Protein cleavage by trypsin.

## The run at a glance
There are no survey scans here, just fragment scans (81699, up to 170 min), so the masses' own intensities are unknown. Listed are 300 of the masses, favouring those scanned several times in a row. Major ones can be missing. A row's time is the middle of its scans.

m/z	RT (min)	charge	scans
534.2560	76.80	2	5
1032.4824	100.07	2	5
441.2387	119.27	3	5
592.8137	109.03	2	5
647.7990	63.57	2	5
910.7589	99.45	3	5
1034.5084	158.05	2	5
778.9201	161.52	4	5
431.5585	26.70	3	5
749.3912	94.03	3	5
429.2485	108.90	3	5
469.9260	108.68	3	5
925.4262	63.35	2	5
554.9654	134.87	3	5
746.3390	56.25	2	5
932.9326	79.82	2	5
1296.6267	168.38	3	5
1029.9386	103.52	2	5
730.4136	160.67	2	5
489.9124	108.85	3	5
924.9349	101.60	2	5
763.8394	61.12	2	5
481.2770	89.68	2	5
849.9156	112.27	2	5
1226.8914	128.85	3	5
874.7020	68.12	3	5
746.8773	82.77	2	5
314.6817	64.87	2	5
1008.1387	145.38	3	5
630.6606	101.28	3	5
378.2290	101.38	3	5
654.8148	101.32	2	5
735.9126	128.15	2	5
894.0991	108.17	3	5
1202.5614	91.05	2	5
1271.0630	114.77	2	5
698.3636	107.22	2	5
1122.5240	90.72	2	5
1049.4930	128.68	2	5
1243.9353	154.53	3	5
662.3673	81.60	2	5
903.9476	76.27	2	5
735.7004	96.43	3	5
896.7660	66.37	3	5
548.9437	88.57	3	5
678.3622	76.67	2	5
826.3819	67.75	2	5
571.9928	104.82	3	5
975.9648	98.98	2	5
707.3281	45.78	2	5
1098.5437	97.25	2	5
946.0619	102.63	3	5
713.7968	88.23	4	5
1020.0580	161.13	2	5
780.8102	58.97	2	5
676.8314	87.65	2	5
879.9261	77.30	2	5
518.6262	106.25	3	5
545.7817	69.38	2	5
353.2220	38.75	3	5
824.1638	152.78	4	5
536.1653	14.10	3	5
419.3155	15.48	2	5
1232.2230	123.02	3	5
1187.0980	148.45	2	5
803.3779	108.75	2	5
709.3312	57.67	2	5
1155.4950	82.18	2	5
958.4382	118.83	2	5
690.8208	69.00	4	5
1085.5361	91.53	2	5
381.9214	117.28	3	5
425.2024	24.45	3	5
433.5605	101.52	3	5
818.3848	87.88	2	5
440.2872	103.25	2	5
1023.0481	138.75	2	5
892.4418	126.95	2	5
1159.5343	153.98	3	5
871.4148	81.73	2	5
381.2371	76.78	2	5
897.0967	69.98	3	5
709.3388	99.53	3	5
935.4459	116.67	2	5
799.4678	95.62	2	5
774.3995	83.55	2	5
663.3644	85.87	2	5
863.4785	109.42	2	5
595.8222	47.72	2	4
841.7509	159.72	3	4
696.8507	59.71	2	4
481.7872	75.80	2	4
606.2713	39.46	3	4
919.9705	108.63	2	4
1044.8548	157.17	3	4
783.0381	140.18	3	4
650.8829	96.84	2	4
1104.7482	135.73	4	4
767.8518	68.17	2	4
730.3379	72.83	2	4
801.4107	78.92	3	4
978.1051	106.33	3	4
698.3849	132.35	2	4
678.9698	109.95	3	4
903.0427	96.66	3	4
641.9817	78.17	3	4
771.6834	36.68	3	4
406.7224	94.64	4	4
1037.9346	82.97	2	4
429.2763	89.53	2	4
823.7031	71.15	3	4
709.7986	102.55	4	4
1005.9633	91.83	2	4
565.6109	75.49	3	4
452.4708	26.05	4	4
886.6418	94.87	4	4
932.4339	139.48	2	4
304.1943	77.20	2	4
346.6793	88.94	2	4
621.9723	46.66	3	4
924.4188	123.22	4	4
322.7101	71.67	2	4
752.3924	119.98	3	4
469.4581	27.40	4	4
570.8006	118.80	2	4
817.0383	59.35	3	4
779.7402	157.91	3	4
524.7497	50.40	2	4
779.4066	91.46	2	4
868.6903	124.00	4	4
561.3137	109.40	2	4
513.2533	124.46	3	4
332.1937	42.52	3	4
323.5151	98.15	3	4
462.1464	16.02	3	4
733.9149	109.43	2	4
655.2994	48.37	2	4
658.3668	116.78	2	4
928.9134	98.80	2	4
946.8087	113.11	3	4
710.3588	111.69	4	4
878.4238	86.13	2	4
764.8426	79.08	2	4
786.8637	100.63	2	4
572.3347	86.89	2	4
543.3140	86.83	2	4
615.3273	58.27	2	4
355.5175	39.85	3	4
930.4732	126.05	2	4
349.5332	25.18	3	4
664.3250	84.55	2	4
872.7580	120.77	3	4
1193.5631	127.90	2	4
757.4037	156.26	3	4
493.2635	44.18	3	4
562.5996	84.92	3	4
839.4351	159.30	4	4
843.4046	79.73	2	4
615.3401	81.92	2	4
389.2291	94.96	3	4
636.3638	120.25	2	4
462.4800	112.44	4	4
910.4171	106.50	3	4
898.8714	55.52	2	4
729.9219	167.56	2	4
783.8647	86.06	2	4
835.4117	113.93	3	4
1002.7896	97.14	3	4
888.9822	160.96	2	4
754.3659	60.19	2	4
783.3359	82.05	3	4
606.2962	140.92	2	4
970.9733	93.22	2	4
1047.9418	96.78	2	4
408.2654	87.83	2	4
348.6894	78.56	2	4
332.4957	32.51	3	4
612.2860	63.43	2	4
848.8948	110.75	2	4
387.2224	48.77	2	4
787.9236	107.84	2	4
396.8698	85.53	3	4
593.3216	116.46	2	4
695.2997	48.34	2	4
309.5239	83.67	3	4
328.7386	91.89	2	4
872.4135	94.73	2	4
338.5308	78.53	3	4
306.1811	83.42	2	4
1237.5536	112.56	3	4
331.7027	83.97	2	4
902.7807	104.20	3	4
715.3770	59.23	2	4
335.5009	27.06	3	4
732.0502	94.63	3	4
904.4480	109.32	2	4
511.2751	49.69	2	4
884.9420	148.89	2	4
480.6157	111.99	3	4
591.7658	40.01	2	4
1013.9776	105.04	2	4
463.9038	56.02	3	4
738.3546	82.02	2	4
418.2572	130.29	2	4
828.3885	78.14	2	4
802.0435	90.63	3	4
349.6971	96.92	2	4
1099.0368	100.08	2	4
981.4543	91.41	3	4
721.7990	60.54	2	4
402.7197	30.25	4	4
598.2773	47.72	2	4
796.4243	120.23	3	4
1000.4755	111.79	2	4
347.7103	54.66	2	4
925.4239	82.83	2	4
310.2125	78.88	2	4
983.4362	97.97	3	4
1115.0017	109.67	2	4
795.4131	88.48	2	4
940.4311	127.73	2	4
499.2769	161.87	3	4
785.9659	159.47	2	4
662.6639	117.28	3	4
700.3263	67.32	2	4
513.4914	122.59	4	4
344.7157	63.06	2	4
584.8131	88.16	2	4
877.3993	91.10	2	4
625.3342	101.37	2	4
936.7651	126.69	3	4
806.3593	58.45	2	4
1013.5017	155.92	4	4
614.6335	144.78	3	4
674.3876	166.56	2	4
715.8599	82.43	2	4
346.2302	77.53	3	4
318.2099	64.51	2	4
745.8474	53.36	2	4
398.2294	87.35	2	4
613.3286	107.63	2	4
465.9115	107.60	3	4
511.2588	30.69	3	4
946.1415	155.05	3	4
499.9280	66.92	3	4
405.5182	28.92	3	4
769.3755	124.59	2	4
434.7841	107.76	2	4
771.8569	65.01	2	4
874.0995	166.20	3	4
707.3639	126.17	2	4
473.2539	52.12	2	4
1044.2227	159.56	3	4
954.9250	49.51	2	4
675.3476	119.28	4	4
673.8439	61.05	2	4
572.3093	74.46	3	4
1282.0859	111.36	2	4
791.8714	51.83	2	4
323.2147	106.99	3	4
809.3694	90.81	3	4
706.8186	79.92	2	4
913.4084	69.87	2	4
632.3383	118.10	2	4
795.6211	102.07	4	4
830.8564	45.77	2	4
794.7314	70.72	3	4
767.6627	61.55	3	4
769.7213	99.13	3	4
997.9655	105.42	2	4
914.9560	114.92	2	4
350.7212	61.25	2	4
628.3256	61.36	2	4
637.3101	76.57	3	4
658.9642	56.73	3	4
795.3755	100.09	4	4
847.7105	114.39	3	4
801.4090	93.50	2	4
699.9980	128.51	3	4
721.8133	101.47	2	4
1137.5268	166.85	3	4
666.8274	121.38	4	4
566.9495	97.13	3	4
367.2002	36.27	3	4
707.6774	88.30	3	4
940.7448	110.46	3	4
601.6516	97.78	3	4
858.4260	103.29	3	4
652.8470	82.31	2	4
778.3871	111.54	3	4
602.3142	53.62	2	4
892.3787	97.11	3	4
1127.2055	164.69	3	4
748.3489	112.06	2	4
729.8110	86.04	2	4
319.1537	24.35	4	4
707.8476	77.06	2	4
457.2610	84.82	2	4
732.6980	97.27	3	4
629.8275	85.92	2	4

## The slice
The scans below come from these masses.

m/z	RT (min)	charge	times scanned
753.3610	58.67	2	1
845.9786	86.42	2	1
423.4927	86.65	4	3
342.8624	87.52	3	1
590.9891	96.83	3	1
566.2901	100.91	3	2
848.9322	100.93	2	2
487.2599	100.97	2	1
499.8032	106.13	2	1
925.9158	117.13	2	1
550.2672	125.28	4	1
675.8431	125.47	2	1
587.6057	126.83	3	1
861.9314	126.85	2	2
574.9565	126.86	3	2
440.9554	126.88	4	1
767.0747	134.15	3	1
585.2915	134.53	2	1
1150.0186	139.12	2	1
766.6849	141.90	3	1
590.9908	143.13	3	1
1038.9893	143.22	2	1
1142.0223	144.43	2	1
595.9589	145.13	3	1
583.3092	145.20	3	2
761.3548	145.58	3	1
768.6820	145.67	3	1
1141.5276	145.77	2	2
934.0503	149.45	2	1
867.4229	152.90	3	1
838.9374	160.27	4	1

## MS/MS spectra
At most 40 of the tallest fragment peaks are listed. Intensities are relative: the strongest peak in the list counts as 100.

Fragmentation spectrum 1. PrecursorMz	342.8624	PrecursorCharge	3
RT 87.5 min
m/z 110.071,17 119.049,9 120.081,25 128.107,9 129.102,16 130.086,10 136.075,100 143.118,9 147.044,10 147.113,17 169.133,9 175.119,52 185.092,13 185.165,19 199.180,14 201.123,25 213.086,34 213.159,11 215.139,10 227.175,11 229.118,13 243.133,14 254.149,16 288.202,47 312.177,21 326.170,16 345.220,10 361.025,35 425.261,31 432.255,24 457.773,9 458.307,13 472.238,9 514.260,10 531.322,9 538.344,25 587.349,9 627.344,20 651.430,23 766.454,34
Candidates:
1. YPDLILHR - low
2. YPDLLIHR - low
Mass alone cannot separate the I and L versions.
Annotated peaks for the first candidate: 110.071 is H immonium, 136.075 is Y immonium, 175.119 is y1, 185.092 is int. PD-28, 199.180 is int. LI-28, 201.123 is int. DL-28, 213.086 is int. PD, 227.175 is int. LI, 229.118 is int. DL, 312.177 is y2, 326.170 is int. PDL, 425.261 is y3, 432.255 is y7^2+, 538.344 is y4, 651.430 is y5, 766.454 is y6

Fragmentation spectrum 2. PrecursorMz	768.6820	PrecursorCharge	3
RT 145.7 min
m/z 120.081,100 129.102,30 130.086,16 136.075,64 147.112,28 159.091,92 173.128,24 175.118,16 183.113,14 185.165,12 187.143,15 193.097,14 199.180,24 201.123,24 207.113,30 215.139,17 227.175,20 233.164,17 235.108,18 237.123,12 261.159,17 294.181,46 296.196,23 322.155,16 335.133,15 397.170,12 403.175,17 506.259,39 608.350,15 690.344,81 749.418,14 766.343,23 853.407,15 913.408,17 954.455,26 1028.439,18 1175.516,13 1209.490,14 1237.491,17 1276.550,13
Candidates:
1. FSWYMEANSVITYPSPDFK + a sodium ion in place of a proton (+21.982 Da) (site open) - low
Annotated peaks: 120.081 is F immonium, 129.102 is y1-18, 130.086 is y1-17, 136.075 is Y immonium, 147.112 is y1, 159.091 is W immonium, 187.143 is int. IT-28, 207.113 is a2, 215.139 is int. IT, 235.108 is b2, 294.181 is y2, 397.170 is int. PSPD, 403.175 is b3-18, 506.259 is y4, 690.344 is y6, 853.407 is y7, 954.455 is y8, 1209.490 is a10, 1237.491 is b10

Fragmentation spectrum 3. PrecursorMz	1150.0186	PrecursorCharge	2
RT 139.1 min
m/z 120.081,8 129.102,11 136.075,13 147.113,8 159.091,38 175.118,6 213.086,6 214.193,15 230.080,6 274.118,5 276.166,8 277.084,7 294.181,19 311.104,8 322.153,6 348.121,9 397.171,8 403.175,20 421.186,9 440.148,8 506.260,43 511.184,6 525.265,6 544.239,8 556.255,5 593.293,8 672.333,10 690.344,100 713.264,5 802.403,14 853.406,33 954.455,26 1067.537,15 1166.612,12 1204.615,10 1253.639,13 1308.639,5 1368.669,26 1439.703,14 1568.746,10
Candidates:
1. FSWYM[Oxidation]EAN[Deamidated]SVITYPSPDFK - high
Annotated peaks: 120.081 is F immonium, 129.102 is y1-18, 136.075 is Y immonium, 147.113 is y1, 159.091 is W immonium, 213.086 is int. PD, 274.118 is int. SW, 277.084 is int. M[Oxidation]E, 294.181 is y2, 311.104 is int. YM[Oxidation], 348.121 is int. M[Oxidation]EA, 397.171 is int. PSPD, 403.175 is b3-18, 421.186 is b3, 440.148 is int. YM[Oxidation]E, 506.260 is y4, 511.184 is int. YM[Oxidation]EA, 525.265 is y9-18^2+, 544.239 is int. PSPDF, 593.293 is y5, 672.333 is y6-18, 690.344 is y6, 853.406 is y7, 954.455 is y8, 1067.537 is y9, 1166.612 is y10, 1253.639 is y11, 1368.669 is y12, 1439.703 is y13, 1568.746 is y14

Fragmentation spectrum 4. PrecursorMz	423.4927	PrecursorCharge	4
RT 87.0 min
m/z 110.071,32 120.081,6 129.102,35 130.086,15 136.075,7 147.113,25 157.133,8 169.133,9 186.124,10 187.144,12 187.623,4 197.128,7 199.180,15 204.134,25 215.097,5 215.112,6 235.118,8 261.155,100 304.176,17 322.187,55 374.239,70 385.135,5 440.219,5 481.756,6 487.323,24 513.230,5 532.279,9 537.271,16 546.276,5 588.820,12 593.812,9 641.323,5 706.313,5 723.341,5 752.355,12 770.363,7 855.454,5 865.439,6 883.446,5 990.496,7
Candidates:
1. ALHPGDDKGVTILIGGK - high
Annotated peaks: 110.071 is H immonium, 129.102 is y1-18, 130.086 is y1-17, 147.113 is y1, 157.133 is a2, 186.124 is y2-18, 187.623 is y4^2+, 204.134 is y2, 235.118 is int. HP, 261.155 is y3, 304.176 is b3-18, 322.187 is b3, 374.239 is y4, 385.135 is int. PGDD, 487.323 is y5, 513.230 is int. PGDDK, 537.271 is b11-18^2+, 546.276 is b11^2+, 593.812 is b12-18^2+, 706.313 is b7, 990.496 is b10

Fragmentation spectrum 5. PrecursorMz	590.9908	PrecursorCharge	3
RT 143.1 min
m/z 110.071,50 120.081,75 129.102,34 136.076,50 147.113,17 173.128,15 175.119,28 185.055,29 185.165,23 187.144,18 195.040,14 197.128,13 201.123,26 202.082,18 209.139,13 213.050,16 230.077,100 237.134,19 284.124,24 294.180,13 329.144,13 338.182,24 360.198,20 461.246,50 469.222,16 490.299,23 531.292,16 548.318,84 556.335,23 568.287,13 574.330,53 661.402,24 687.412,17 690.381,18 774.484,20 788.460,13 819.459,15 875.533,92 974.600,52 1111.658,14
Candidates:
1. DNVMSIHVTLLPYIR - high
Annotated peaks: 110.071 is H immonium, 136.076 is Y immonium, 173.128 is int. SI-28, 175.119 is y1, 201.123 is int. SI, 202.082 is a2, 209.139 is int. HV-28, 213.050 is b2-17, 230.077 is b2, 237.134 is int. HV, 329.144 is b3, 338.182 is int. SIH, 469.222 is int. MSIH, 531.292 is y4-17, 548.318 is y4, 556.335 is y9^2+, 661.402 is y5, 774.484 is y6, 819.459 is y14-18^2+, 875.533 is y7, 974.600 is y8, 1111.658 is y9

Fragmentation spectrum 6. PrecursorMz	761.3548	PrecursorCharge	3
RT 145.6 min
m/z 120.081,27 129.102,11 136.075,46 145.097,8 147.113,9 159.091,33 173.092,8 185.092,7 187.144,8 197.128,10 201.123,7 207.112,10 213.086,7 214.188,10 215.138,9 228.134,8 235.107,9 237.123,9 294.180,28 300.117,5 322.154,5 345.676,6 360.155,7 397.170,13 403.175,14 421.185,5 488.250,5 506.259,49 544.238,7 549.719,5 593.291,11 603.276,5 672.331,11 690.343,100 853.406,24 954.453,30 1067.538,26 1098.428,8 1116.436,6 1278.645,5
Compared with scan 3, the neutral mass is about 16.98 Da lighter. Recurring here: scan 3's y1, y2, y4, y5, y6, y7, y8 and y9.
Candidates:
1. FSWYMEANSVITYPSPDFK - high
Annotated peaks: 120.081 is F immonium, 129.102 is y1-18, 136.075 is Y immonium, 147.113 is y1, 159.091 is W immonium, 185.092 is int. PS, 187.144 is int. IT-28, 197.128 is int. IT-18, 207.112 is a2, 213.086 is int. PD, 215.138 is int. IT, 235.107 is b2, 294.180 is y2, 300.117 is int. SPD, 345.676 is y6^2+, 360.155 is int. PDF, 397.170 is int. PSPD, 403.175 is b3-18, 421.185 is b3, 488.250 is y4-18, 506.259 is y4, 544.238 is int. PSPDF, 593.291 is y5, 672.331 is y6-18, 690.343 is y6, 853.406 is y7, 954.453 is y8, 1067.538 is y9, 1098.428 is b9-18, 1116.436 is b9

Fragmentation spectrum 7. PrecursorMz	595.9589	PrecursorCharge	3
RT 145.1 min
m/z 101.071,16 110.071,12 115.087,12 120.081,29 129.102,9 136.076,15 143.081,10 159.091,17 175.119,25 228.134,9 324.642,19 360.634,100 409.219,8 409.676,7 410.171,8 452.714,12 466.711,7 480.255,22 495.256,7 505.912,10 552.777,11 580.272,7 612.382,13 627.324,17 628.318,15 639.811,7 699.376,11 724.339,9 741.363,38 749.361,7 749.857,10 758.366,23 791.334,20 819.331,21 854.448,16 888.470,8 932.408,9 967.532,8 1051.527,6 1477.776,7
Candidates:
1. AAQPQADVLLNFASFR with a calcium ion in place of two protons (+37.947 Da); the site is not settled - fairly high
Annotated peaks: 101.071 is Q immonium, 115.087 is a2, 120.081 is F immonium, 143.081 is b2, 175.119 is y1, 228.134 is int. LN, 409.219 is y3, 480.255 is y4, 505.912 is y13^3+, 627.324 is y5, 724.339 is y6-17, 741.363 is y6, 749.361 is y13-18^2+, 749.857 is y13-17^2+, 758.366 is y13^2+, 791.334 is a8, 819.331 is b8, 854.448 is y7, 932.408 is b9, 967.532 is y8

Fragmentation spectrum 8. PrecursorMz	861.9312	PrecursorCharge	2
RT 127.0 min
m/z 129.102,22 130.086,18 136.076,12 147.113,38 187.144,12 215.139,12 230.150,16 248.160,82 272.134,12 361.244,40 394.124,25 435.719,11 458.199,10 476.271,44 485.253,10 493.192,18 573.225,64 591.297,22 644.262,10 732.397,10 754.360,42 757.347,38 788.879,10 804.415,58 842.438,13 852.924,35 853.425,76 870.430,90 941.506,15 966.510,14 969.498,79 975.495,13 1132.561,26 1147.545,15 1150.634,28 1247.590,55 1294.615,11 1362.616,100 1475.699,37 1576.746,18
Candidates:
1. DRGEDALIVYDDLTK - high
Annotated peaks: 129.102 is y1-18, 130.086 is y1-17, 136.076 is Y immonium, 147.113 is y1, 187.144 is int. LT-28, 215.139 is int. LT, 230.150 is y2-18, 248.160 is y2, 272.134 is b2, 361.244 is y3, 394.124 is int. YDD, 435.719 is b8^2+, 458.199 is b4, 476.271 is y4, 485.253 is b9^2+, 493.192 is int. VYDD, 573.225 is b5, 591.297 is y5, 644.262 is b6, 754.360 is y6, 757.347 is b7, 788.879 is b14^2+, 804.415 is y14^2+, 842.438 is a8, 852.924 is precursor-18^2+, 853.425 is y7, 870.430 is b8, 941.506 is a9, 966.510 is y8, 969.498 is b9, 1132.561 is b10, 1150.634 is y10, 1247.590 is b11, 1362.616 is b12, 1475.699 is b13, 1576.746 is b14

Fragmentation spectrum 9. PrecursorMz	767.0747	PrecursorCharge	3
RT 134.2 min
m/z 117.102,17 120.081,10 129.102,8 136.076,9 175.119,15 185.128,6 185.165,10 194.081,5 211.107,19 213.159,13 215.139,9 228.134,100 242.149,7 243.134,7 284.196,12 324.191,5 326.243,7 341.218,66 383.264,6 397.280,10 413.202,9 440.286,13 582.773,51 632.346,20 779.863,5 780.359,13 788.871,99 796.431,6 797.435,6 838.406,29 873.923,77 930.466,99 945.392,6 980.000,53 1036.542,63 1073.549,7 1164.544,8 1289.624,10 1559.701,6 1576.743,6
Candidates: none found

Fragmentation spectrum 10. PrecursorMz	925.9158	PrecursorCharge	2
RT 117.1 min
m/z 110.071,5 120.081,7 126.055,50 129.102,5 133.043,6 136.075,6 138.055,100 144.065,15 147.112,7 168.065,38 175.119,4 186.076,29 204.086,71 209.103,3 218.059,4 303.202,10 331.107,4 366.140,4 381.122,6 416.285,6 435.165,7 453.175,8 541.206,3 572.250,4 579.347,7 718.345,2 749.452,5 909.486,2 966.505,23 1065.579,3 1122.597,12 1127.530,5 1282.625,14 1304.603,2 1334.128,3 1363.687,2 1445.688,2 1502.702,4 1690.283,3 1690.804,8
Candidates:
1. STC[Carbamidomethyl]GYC[Carbamidomethyl]GVGC[Carbamidomethyl]GLYIGVK - high
Annotated peaks: 129.102 is y1-18, 133.043 is C(cam) immonium, 136.075 is Y immonium, 147.112 is y1, 303.202 is y3, 331.107 is b3-18, 381.122 is int. C[Carbamidomethyl]GY, 416.285 is y4, 579.347 is y5, 749.452 is y7, 909.486 is y8, 966.505 is y9, 1065.579 is y10, 1122.597 is y11, 1282.625 is y12, 1445.688 is y13, 1502.702 is y14

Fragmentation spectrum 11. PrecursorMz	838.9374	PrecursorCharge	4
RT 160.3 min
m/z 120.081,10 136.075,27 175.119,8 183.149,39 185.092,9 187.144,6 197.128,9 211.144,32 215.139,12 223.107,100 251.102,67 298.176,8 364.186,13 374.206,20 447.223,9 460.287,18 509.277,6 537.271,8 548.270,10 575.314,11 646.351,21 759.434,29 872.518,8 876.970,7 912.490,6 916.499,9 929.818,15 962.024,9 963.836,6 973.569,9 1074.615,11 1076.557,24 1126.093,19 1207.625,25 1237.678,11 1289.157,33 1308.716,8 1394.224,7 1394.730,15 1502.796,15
Candidates:
1. SYITTPIYYVNDVAHIGHAYTTIIADTLAR - high
Annotated peaks: 136.075 is Y immonium, 175.119 is y1, 183.149 is int. PI-28, 187.144 is int. IT-28, 197.128 is int. IT-18, 211.144 is int. PI, 215.139 is int. IT, 223.107 is a2, 251.102 is b2, 364.186 is b3, 374.206 is int. PIY, 447.223 is b4-18, 460.287 is y4, 537.271 is int. PIYY, 548.270 is b5-18, 575.314 is y5, 646.351 is y6, 759.434 is y7, 872.518 is y8, 876.970 is y16^2+, 912.490 is y17^2+, 929.818 is y25^3+, 962.024 is y18^2+, 973.569 is y9, 1074.615 is y10, 1076.557 is y20^2+, 1126.093 is y21^2+, 1207.625 is y22^2+, 1237.678 is y11, 1289.157 is y23^2+, 1308.716 is y12, 1394.224 is y25^2+, 1394.730 is y25^2+ isotope, 1502.796 is y14

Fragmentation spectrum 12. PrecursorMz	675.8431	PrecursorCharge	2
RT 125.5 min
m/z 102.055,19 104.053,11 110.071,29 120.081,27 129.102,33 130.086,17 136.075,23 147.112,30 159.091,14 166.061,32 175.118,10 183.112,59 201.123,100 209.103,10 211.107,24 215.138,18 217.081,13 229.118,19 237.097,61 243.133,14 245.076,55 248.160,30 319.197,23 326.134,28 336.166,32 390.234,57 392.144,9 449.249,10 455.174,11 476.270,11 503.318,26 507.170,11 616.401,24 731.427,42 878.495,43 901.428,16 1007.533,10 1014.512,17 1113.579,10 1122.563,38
Candidates: not identified

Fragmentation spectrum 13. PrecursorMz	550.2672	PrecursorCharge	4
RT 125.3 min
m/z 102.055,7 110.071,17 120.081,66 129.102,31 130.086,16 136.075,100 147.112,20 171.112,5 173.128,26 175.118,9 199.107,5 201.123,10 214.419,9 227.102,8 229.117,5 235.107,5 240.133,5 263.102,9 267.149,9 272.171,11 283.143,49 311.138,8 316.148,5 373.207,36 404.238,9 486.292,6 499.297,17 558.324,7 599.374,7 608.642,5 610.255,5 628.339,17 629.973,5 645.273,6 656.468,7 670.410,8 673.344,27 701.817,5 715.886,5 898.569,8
Candidates:
1. YFFDEKDM[Oxidation]GIEHALLPEK - fairly high
Annotated peaks: 102.055 is E immonium, 110.071 is H immonium, 120.081 is F immonium, 129.102 is y1-18, 130.086 is y1-17, 136.075 is Y immonium, 147.112 is y1, 171.112 is int. GI, 199.107 is int. PE-28, 227.102 is int. PE, 235.107 is int. FD-28, 263.102 is int. FD, 283.143 is a2, 311.138 is b2, 373.207 is y3, 404.238 is y7^2+, 486.292 is y4, 599.374 is y5, 629.973 is y16^3+, 670.410 is y6

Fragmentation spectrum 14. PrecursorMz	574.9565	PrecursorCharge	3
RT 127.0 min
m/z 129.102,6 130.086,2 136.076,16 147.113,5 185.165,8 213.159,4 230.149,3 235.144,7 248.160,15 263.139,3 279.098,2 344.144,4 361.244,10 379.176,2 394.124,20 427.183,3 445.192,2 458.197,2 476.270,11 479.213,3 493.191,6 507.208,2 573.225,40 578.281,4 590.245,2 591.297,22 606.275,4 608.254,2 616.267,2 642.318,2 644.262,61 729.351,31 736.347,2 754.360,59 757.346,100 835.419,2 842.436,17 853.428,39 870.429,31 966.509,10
The same neutral mass as scan 8, in a different charge state and at about the same time. Shared peaks include scan 8's y1, y2, y3, y4, y5, y6, y7 and y8.
Candidates:
1. DRGEDALIVYDDLTK - high
Annotated peaks: 129.102 is y1-18, 130.086 is y1-17, 136.076 is Y immonium, 147.113 is y1, 185.165 is int. IV-28, 213.159 is int. IV, 230.149 is y2-18, 235.144 is int. VY-28, 248.160 is y2, 263.139 is int. VY, 279.098 is int. YD, 344.144 is int. DDL, 361.244 is y3, 379.176 is b7^2+, 394.124 is int. YDD, 445.192 is int. DDLT, 458.197 is b4, 476.270 is y4, 493.191 is int. VYDD, 507.208 is int. YDDL, 573.225 is b5, 591.297 is y5, 616.267 is a6, 644.262 is b6, 729.351 is b13-18^2+, 736.347 is y6-18, 754.360 is y6, 757.346 is b7, 835.419 is y7-18, 842.436 is a8, 853.428 is y7, 870.429 is b8, 966.509 is y8

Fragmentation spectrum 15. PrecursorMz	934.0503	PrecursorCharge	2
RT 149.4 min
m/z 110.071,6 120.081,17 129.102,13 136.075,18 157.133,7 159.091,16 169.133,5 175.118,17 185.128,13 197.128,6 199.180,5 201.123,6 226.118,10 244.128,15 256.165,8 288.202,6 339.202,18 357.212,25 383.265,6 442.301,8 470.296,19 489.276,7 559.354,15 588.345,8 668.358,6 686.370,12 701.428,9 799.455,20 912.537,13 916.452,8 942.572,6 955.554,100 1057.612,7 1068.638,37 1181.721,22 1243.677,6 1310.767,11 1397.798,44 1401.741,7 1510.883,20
Candidates:
1. DKLISEIIPLADVAITR - high
Annotated peaks: 157.133 is int. LA-28, 175.118 is y1, 185.128 is int. LA, 201.123 is int. IS, 226.118 is b2-18, 244.128 is b2, 339.202 is b3-18, 357.212 is b3, 442.301 is a4, 470.296 is b4, 559.354 is y5, 668.358 is b6-18, 686.370 is b6, 799.455 is b7, 912.537 is b8, 955.554 is y9, 1068.638 is y10, 1181.721 is y11, 1310.767 is y12, 1397.798 is y13, 1510.883 is y14

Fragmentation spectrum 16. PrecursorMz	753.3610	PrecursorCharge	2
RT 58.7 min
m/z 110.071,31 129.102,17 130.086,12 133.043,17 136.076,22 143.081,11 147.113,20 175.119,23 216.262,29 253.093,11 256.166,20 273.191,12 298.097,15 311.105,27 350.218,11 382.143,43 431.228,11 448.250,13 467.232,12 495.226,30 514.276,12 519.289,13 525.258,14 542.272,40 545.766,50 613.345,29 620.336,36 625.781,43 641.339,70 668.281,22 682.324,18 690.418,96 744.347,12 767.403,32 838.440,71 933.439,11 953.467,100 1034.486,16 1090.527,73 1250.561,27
Candidates:
1. AALC[Carbamidomethyl]HDAFTATATR - high
Annotated peaks: 110.071 is H immonium, 133.043 is C(cam) immonium, 143.081 is b2, 175.119 is y1, 253.093 is int. HD, 256.166 is b3, 298.097 is int. C[Carbamidomethyl]H, 431.228 is y4-17, 448.250 is y4, 519.289 is y5, 545.766 is y10^2+, 620.336 is y6, 625.781 is y11^2+, 668.281 is b6, 682.324 is y12^2+, 767.403 is y7, 838.440 is y8, 953.467 is y9, 1090.527 is y10, 1250.561 is y11

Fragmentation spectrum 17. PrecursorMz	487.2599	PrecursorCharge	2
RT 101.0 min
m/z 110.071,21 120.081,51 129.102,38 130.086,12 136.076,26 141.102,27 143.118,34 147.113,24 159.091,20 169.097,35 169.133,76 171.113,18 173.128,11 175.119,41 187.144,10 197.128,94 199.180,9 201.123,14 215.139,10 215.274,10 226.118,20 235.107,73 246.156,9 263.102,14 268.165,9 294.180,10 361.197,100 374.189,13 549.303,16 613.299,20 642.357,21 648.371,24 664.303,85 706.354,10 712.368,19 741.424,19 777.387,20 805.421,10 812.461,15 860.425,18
Candidates: no reliable match

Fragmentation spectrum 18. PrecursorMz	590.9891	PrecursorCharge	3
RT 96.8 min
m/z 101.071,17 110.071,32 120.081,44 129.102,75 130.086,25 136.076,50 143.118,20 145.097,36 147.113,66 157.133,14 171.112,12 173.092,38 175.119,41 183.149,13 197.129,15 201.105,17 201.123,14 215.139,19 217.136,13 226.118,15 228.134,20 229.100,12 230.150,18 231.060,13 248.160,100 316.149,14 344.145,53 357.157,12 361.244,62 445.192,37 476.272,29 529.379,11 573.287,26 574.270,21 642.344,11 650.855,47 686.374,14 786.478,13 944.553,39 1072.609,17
Candidates:
1. TAINAPMQGTAADIIKR - high
Annotated peaks: 101.071 is Q immonium, 145.097 is a2, 173.092 is b2, 175.119 is y1, 357.157 is int. PMQ, 529.379 is y4, 642.344 is y12-17^2+, 650.855 is y12^2+, 686.374 is y13^2+, 786.478 is y7, 944.553 is y9, 1072.609 is y10

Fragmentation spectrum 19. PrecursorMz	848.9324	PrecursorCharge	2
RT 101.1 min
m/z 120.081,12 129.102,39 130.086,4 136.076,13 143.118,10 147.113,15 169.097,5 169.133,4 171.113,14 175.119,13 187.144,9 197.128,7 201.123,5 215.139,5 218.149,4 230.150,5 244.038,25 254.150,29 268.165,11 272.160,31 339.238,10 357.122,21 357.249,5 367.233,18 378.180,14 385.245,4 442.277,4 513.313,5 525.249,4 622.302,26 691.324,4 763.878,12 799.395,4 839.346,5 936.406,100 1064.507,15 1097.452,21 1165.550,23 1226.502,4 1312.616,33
Candidates:
1. VATIFTKPGC[Carbamidomethyl]PFC[Carbamidomethyl]AK - high
Annotated peaks: 120.081 is F immonium, 129.102 is y1-18, 130.086 is y1-17, 143.118 is a2, 147.113 is y1, 171.113 is b2, 187.144 is int. TI-28, 197.128 is int. TI-18, 201.123 is y2-17, 215.139 is int. TI, 218.149 is y2, 230.150 is int. TK, 254.150 is b3-18, 272.160 is b3, 357.249 is a4, 367.233 is b4-18, 378.180 is y3, 385.245 is b4, 525.249 is y4, 622.302 is y5, 763.878 is y13^2+, 799.395 is y14^2+, 839.346 is y7, 936.406 is y8, 1064.507 is y9, 1165.550 is y10, 1312.616 is y11

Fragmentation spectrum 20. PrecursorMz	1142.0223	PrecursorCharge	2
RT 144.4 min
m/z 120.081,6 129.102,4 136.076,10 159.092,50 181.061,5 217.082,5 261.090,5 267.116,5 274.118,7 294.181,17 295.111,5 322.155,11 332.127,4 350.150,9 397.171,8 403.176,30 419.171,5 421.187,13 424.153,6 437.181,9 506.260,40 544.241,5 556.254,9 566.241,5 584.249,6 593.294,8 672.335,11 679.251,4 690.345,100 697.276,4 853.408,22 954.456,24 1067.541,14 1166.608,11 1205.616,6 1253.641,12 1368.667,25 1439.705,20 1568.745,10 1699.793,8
Relative to scan 6, this peptide measures about 0.99 Da heavier. Recurring here: that scan's b3, y2, y4, y5, y6, y7, y8 and y9.
Candidates:
1. FSWYMEAN[Deamidated]SVITYPSPDFK - high
Annotated peaks: 120.081 is F immonium, 129.102 is y1-18, 136.076 is Y immonium, 159.092 is W immonium, 261.090 is int. ME, 267.116 is int. YM-28, 274.118 is int. SW, 294.181 is y2, 295.111 is int. YM, 322.155 is int. WY-28, 332.127 is int. MEA, 350.150 is int. WY, 397.171 is int. PSPD, 403.176 is b3-18, 419.171 is int. SWY-18, 421.187 is b3, 424.153 is int. YME, 437.181 is int. SWY, 506.260 is y4, 544.241 is int. PSPDF, 556.254 is a4, 566.241 is b4-18, 584.249 is b4, 593.294 is y5, 672.335 is y6-18, 690.345 is y6, 697.276 is b5-18, 853.408 is y7, 954.456 is y8, 1067.541 is y9, 1166.608 is y10, 1253.641 is y11, 1368.667 is y12, 1439.705 is y13, 1568.745 is y14, 1699.793 is y15

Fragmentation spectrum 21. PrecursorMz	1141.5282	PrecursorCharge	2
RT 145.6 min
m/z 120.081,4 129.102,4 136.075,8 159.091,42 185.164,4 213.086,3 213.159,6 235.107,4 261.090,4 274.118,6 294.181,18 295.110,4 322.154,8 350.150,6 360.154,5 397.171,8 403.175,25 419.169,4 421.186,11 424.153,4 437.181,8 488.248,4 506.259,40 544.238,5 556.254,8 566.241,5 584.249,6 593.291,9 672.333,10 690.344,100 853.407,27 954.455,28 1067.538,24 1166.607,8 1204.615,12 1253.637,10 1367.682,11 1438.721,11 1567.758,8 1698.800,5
The same neutral mass as scan 6, in a different charge state and at about the same time. Shared peaks include that scan's b3, y2, y4, y5, y6, y7, y8 and y9.
Candidates:
1. FSWYMEANSVITYPSPDFK - high
Annotated peaks: 120.081 is F immonium, 129.102 is y1-18, 136.075 is Y immonium, 159.091 is W immonium, 185.164 is int. VI-28, 213.086 is int. PD, 213.159 is int. VI, 235.107 is b2, 261.090 is int. ME, 274.118 is int. SW, 294.181 is y2, 295.110 is int. YM, 322.154 is int. WY-28, 350.150 is int. WY, 360.154 is int. PDF, 397.171 is int. PSPD, 403.175 is b3-18, 419.169 is int. SWY-18, 421.186 is b3, 424.153 is int. YME, 437.181 is int. SWY, 488.248 is y4-18, 506.259 is y4, 544.238 is int. PSPDF, 556.254 is a4, 566.241 is b4-18, 584.249 is b4, 593.291 is y5, 672.333 is y6-18, 690.344 is y6, 853.407 is y7, 954.455 is y8, 1067.538 is y9, 1166.607 is y10, 1253.637 is y11, 1367.682 is y12, 1438.721 is y13, 1567.758 is y14, 1698.800 is y15

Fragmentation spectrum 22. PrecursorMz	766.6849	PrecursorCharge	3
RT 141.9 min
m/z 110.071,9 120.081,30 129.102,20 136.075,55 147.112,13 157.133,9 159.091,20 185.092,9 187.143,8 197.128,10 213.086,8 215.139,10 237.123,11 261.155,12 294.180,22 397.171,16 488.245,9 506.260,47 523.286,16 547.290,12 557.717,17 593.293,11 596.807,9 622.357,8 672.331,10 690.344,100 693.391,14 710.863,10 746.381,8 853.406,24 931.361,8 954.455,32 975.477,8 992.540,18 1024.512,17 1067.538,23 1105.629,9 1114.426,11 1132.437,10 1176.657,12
Compared with scan 3, the neutral mass is about 0.99 Da lighter. The peaks in common include that scan's y1, y2, y4, y5, y6, y7, y8 and y9.
Candidates:
1. FSWYM[Oxidation]EANSVITYPSPDFK - high
Annotated peaks: 120.081 is F immonium, 129.102 is y1-18, 136.075 is Y immonium, 147.112 is y1, 159.091 is W immonium, 185.092 is int. PS, 187.143 is int. IT-28, 197.128 is int. IT-18, 213.086 is int. PD, 215.139 is int. IT, 294.180 is y2, 397.171 is int. PSPD, 488.245 is y4-18, 506.260 is y4, 593.293 is y5, 672.331 is y6-18, 690.344 is y6, 710.863 is y13-18^2+, 853.406 is y7, 931.361 is b7, 954.455 is y8, 1067.538 is y9, 1114.426 is b9-18, 1132.437 is b9

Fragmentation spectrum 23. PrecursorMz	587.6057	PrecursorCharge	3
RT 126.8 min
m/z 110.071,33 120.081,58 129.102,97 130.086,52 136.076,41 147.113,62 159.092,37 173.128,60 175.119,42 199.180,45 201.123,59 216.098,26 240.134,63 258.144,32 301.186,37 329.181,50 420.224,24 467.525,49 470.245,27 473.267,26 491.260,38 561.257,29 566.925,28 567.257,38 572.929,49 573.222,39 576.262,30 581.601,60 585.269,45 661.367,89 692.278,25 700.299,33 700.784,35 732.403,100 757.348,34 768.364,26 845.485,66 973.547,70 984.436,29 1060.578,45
Candidates:
1. DRGEDALIVYDDLTK, carrying a calcium ion in place of two protons (+37.947 Da) at an undetermined site - low
Annotated peaks: 129.102 is y1-18, 130.086 is y1-17, 136.076 is Y immonium, 147.113 is y1, 573.222 is b5, 581.601 is precursor-18^3+, 692.278 is b12-17^2+, 700.784 is b12^2+, 757.348 is b7

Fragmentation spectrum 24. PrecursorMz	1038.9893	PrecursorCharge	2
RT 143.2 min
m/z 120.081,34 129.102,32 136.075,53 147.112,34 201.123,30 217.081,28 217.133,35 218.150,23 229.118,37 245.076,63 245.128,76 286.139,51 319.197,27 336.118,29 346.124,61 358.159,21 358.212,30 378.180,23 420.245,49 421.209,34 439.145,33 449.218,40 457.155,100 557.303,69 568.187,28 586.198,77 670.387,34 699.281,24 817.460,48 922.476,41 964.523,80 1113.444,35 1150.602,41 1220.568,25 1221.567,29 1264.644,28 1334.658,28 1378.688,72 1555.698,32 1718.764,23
Candidates: unidentified

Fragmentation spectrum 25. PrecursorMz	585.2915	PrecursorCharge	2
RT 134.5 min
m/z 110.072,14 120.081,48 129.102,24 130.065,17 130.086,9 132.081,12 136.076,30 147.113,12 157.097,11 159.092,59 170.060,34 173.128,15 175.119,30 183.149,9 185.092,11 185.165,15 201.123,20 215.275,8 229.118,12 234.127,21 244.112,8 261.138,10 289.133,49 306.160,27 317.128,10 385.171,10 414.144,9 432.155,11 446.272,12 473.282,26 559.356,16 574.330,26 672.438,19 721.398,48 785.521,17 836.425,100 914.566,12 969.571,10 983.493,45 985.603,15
Candidates:
1. WFDFTGLQR - high
Annotated peaks: 120.081 is F immonium, 159.092 is W immonium, 175.119 is y1, 306.160 is a2, 473.282 is y4, 574.330 is y5, 721.398 is y6, 836.425 is y7, 983.493 is y8

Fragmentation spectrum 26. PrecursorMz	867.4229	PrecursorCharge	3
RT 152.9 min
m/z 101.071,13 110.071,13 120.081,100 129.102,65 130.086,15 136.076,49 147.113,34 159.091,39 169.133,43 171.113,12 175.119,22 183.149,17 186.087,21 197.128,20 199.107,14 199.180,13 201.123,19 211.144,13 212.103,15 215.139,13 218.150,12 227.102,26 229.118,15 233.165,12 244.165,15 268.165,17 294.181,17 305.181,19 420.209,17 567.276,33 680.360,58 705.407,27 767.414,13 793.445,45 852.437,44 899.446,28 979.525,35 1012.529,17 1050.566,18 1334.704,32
Candidates: none found

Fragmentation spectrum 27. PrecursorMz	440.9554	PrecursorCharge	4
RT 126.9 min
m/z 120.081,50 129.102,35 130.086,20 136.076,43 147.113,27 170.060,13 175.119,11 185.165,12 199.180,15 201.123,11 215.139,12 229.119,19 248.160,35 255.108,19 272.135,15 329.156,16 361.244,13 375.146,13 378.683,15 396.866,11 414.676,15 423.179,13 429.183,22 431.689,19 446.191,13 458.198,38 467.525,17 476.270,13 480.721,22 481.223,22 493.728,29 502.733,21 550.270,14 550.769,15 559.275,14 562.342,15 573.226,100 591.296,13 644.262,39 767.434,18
Relative to scan 8, the neutral mass is about 37.94 Da heavier. Shared peaks include that scan's b2, b4, b5, b6, y1, y2, y3 and y4.
Candidates:
1. DRGEDALIVYDDLTK + a calcium ion in place of two protons (+37.947 Da) (site open) - fairly high
Annotated peaks: 129.102 is y1-18, 130.086 is y1-17, 136.076 is Y immonium, 147.113 is y1, 201.123 is int. DL-28, 215.139 is int. LT, 229.119 is int. DL, 248.160 is y2, 255.108 is b2-17, 272.135 is b2, 329.156 is b3, 361.244 is y3, 446.191 is y7^2+, 458.198 is b4, 476.270 is y4, 493.728 is y8-18^2+, 502.733 is y8^2+, 550.270 is y9-18^2+, 550.769 is y9-18^2+ isotope, 559.275 is y9^2+, 573.226 is b5, 644.262 is b6

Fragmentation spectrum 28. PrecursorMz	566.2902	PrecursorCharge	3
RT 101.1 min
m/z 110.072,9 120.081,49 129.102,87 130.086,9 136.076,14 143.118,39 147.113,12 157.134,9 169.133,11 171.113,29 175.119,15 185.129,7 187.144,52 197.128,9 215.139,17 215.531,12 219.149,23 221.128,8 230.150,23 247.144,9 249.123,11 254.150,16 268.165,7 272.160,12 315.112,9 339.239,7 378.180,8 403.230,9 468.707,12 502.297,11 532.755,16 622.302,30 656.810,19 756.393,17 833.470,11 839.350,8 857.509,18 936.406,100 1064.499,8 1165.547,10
The same neutral mass as scan 19, at another charge and at about the same time. The peaks in common include that scan's b3, y1, y3, y5, y7, y8, y9 and y10.
Candidates:
1. VATIFTKPGC[Carbamidomethyl]PFC[Carbamidomethyl]AK - high
Annotated peaks: 120.081 is F immonium, 129.102 is y1-18, 130.086 is y1-17, 143.118 is a2, 147.113 is y1, 171.113 is b2, 187.144 is int. TI-28, 197.128 is int. TI-18, 215.139 is int. TI, 221.128 is int. FT-28, 230.150 is int. TK, 249.123 is int. FT, 254.150 is b3-18, 272.160 is b3, 315.112 is int. PGC[Carbamidomethyl], 378.180 is y3, 468.707 is y8^2+, 532.755 is y9^2+, 622.302 is y5, 656.810 is y11^2+, 839.350 is y7, 936.406 is y8, 1064.499 is y9, 1165.547 is y10

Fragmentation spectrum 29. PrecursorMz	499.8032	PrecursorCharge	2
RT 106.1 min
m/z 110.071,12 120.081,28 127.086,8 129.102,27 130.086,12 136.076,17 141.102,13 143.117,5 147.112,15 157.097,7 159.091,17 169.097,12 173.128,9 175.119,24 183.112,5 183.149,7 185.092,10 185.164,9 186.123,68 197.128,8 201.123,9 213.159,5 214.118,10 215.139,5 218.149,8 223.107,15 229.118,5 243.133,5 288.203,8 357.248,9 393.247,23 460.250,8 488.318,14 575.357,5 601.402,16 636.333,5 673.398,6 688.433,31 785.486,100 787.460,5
Candidates:
1. NVPSISIIR - low
2. NVPSISLIR - low
Mass alone cannot separate the I and L versions.
Annotated peaks for the first candidate: 157.097 is int. PS-28, 173.128 is int. SI-28, 175.119 is y1, 183.112 is int. SI-18, 185.092 is int. PS, 186.123 is a2, 197.128 is int. VP, 201.123 is int. SI, 214.118 is b2, 288.203 is y2, 393.247 is y7^2+, 488.318 is y4, 601.402 is y5, 688.433 is y6, 785.486 is y7

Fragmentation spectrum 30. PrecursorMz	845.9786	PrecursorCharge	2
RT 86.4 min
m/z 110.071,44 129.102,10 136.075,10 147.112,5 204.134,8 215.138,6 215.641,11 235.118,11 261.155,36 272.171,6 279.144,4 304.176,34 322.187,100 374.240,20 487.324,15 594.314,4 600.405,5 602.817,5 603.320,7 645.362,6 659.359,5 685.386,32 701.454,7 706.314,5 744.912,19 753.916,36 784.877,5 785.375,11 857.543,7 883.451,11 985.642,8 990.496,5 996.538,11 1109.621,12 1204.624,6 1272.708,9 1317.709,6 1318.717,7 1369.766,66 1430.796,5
The same neutral mass as scan 4, at another charge. The peaks in common include that scan's b3, b7, b10, y1, y2, y3, y4 and y5.
Candidates:
1. ALHPGDDKGVTILIGGK - high
Annotated peaks: 110.071 is H immonium, 129.102 is y1-18, 147.112 is y1, 204.134 is y2, 215.138 is int. TI, 235.118 is int. HP, 261.155 is y3, 304.176 is b3-18, 322.187 is b3, 374.240 is y4, 487.324 is y5, 600.405 is y6, 602.817 is b12^2+, 603.320 is b12^2+ isotope, 659.359 is b13^2+, 685.386 is y14^2+, 701.454 is y7, 706.314 is b7, 744.912 is y15-18^2+, 753.916 is y15^2+, 857.543 is y9, 985.642 is y10, 990.496 is b10, 1204.624 is b12, 1272.708 is y13, 1317.709 is b13, 1318.717 is b13 isotope, 1369.766 is y14, 1430.796 is b14

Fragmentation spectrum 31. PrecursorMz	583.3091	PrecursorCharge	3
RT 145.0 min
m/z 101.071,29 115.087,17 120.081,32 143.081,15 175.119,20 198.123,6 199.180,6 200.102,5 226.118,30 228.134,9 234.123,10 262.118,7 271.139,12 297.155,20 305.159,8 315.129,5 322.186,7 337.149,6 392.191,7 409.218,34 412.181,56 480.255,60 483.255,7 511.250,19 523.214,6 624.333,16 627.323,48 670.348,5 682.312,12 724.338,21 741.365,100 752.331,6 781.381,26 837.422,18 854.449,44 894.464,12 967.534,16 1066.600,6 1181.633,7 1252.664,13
Compared with scan 7, the neutral mass is about 37.95 Da lighter. The peaks in common include scan 7's b2, y1, y3, y4, y5, y6, y7 and y8. Shifted by that mass: that scan's b8 to 781.381, b9 to 894.464.
Candidates:
1. AAQPQADVLLNFASFR - high
Annotated peaks: 101.071 is Q immonium, 115.087 is a2, 120.081 is F immonium, 143.081 is b2, 175.119 is y1, 198.123 is int. QP-28, 200.102 is int. AQ, 226.118 is int. QP, 228.134 is int. LN, 234.123 is int. NF-28, 262.118 is int. NF, 271.139 is b3, 297.155 is int. AQP, 305.159 is y2-17, 315.129 is int. QAD, 322.186 is y2, 392.191 is y3-17, 409.218 is y3, 412.181 is int. PQAD, 480.255 is y4, 511.250 is int. PQADV, 624.333 is int. PQADVL, 627.323 is y5, 682.312 is b7, 724.338 is y6-17, 741.365 is y6, 781.381 is b8, 837.422 is y7-17, 854.449 is y7, 894.464 is b9, 967.534 is y8, 1066.600 is y9, 1181.633 is y10, 1252.664 is y11

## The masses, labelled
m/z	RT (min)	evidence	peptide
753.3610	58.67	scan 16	AALC[Carbamidomethyl]HDAFTATATR
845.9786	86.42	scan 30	ALHPGDDKGVTILIGGK
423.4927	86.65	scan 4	ALHPGDDKGVTILIGGK
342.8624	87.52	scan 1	YPDLILHR (I or L uncertain)
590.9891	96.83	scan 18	TAINAPMQGTAADIIKR
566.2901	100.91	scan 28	VATIFTKPGC[Carbamidomethyl]PFC[Carbamidomethyl]AK
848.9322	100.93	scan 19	VATIFTKPGC[Carbamidomethyl]PFC[Carbamidomethyl]AK
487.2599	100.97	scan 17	unknown
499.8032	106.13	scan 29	NVPSISIIR (I or L uncertain)
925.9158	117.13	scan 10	STC[Carbamidomethyl]GYC[Carbamidomethyl]GVGC[Carbamidomethyl]GLYIGVK
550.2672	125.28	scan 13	YFFDEKDM[Oxidation]GIEHALLPEK
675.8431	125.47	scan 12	unknown
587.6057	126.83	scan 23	DRGEDALIVYDDLTK + a calcium ion in place of two protons (+37.947 Da) (site open) (only a guess)
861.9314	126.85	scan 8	DRGEDALIVYDDLTK
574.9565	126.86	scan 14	DRGEDALIVYDDLTK
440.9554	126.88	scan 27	DRGEDALIVYDDLTK + a calcium ion in place of two protons (+37.947 Da) (site open)
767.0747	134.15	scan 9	unknown
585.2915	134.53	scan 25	WFDFTGLQR
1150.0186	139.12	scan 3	FSWYM[Oxidation]EAN[Deamidated]SVITYPSPDFK
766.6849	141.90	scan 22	FSWYM[Oxidation]EANSVITYPSPDFK
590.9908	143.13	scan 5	DNVMSIHVTLLPYIR
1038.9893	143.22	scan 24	unknown
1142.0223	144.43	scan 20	FSWYMEAN[Deamidated]SVITYPSPDFK
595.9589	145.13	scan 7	AAQPQADVLLNFASFR with a calcium ion in place of two protons (+37.947 Da) (unlocalised)
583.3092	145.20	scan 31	AAQPQADVLLNFASFR
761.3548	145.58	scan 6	FSWYMEANSVITYPSPDFK
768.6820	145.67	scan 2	FSWYMEANSVITYPSPDFK and a sodium ion in place of a proton (+21.982 Da), position not fixed by the fragments (only a guess)
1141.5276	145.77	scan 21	FSWYMEANSVITYPSPDFK
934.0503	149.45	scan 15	DKLISEIIPLADVAITR
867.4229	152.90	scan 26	unknown
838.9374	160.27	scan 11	SYITTPIYYVNDVAHIGHAYTTIIADTLAR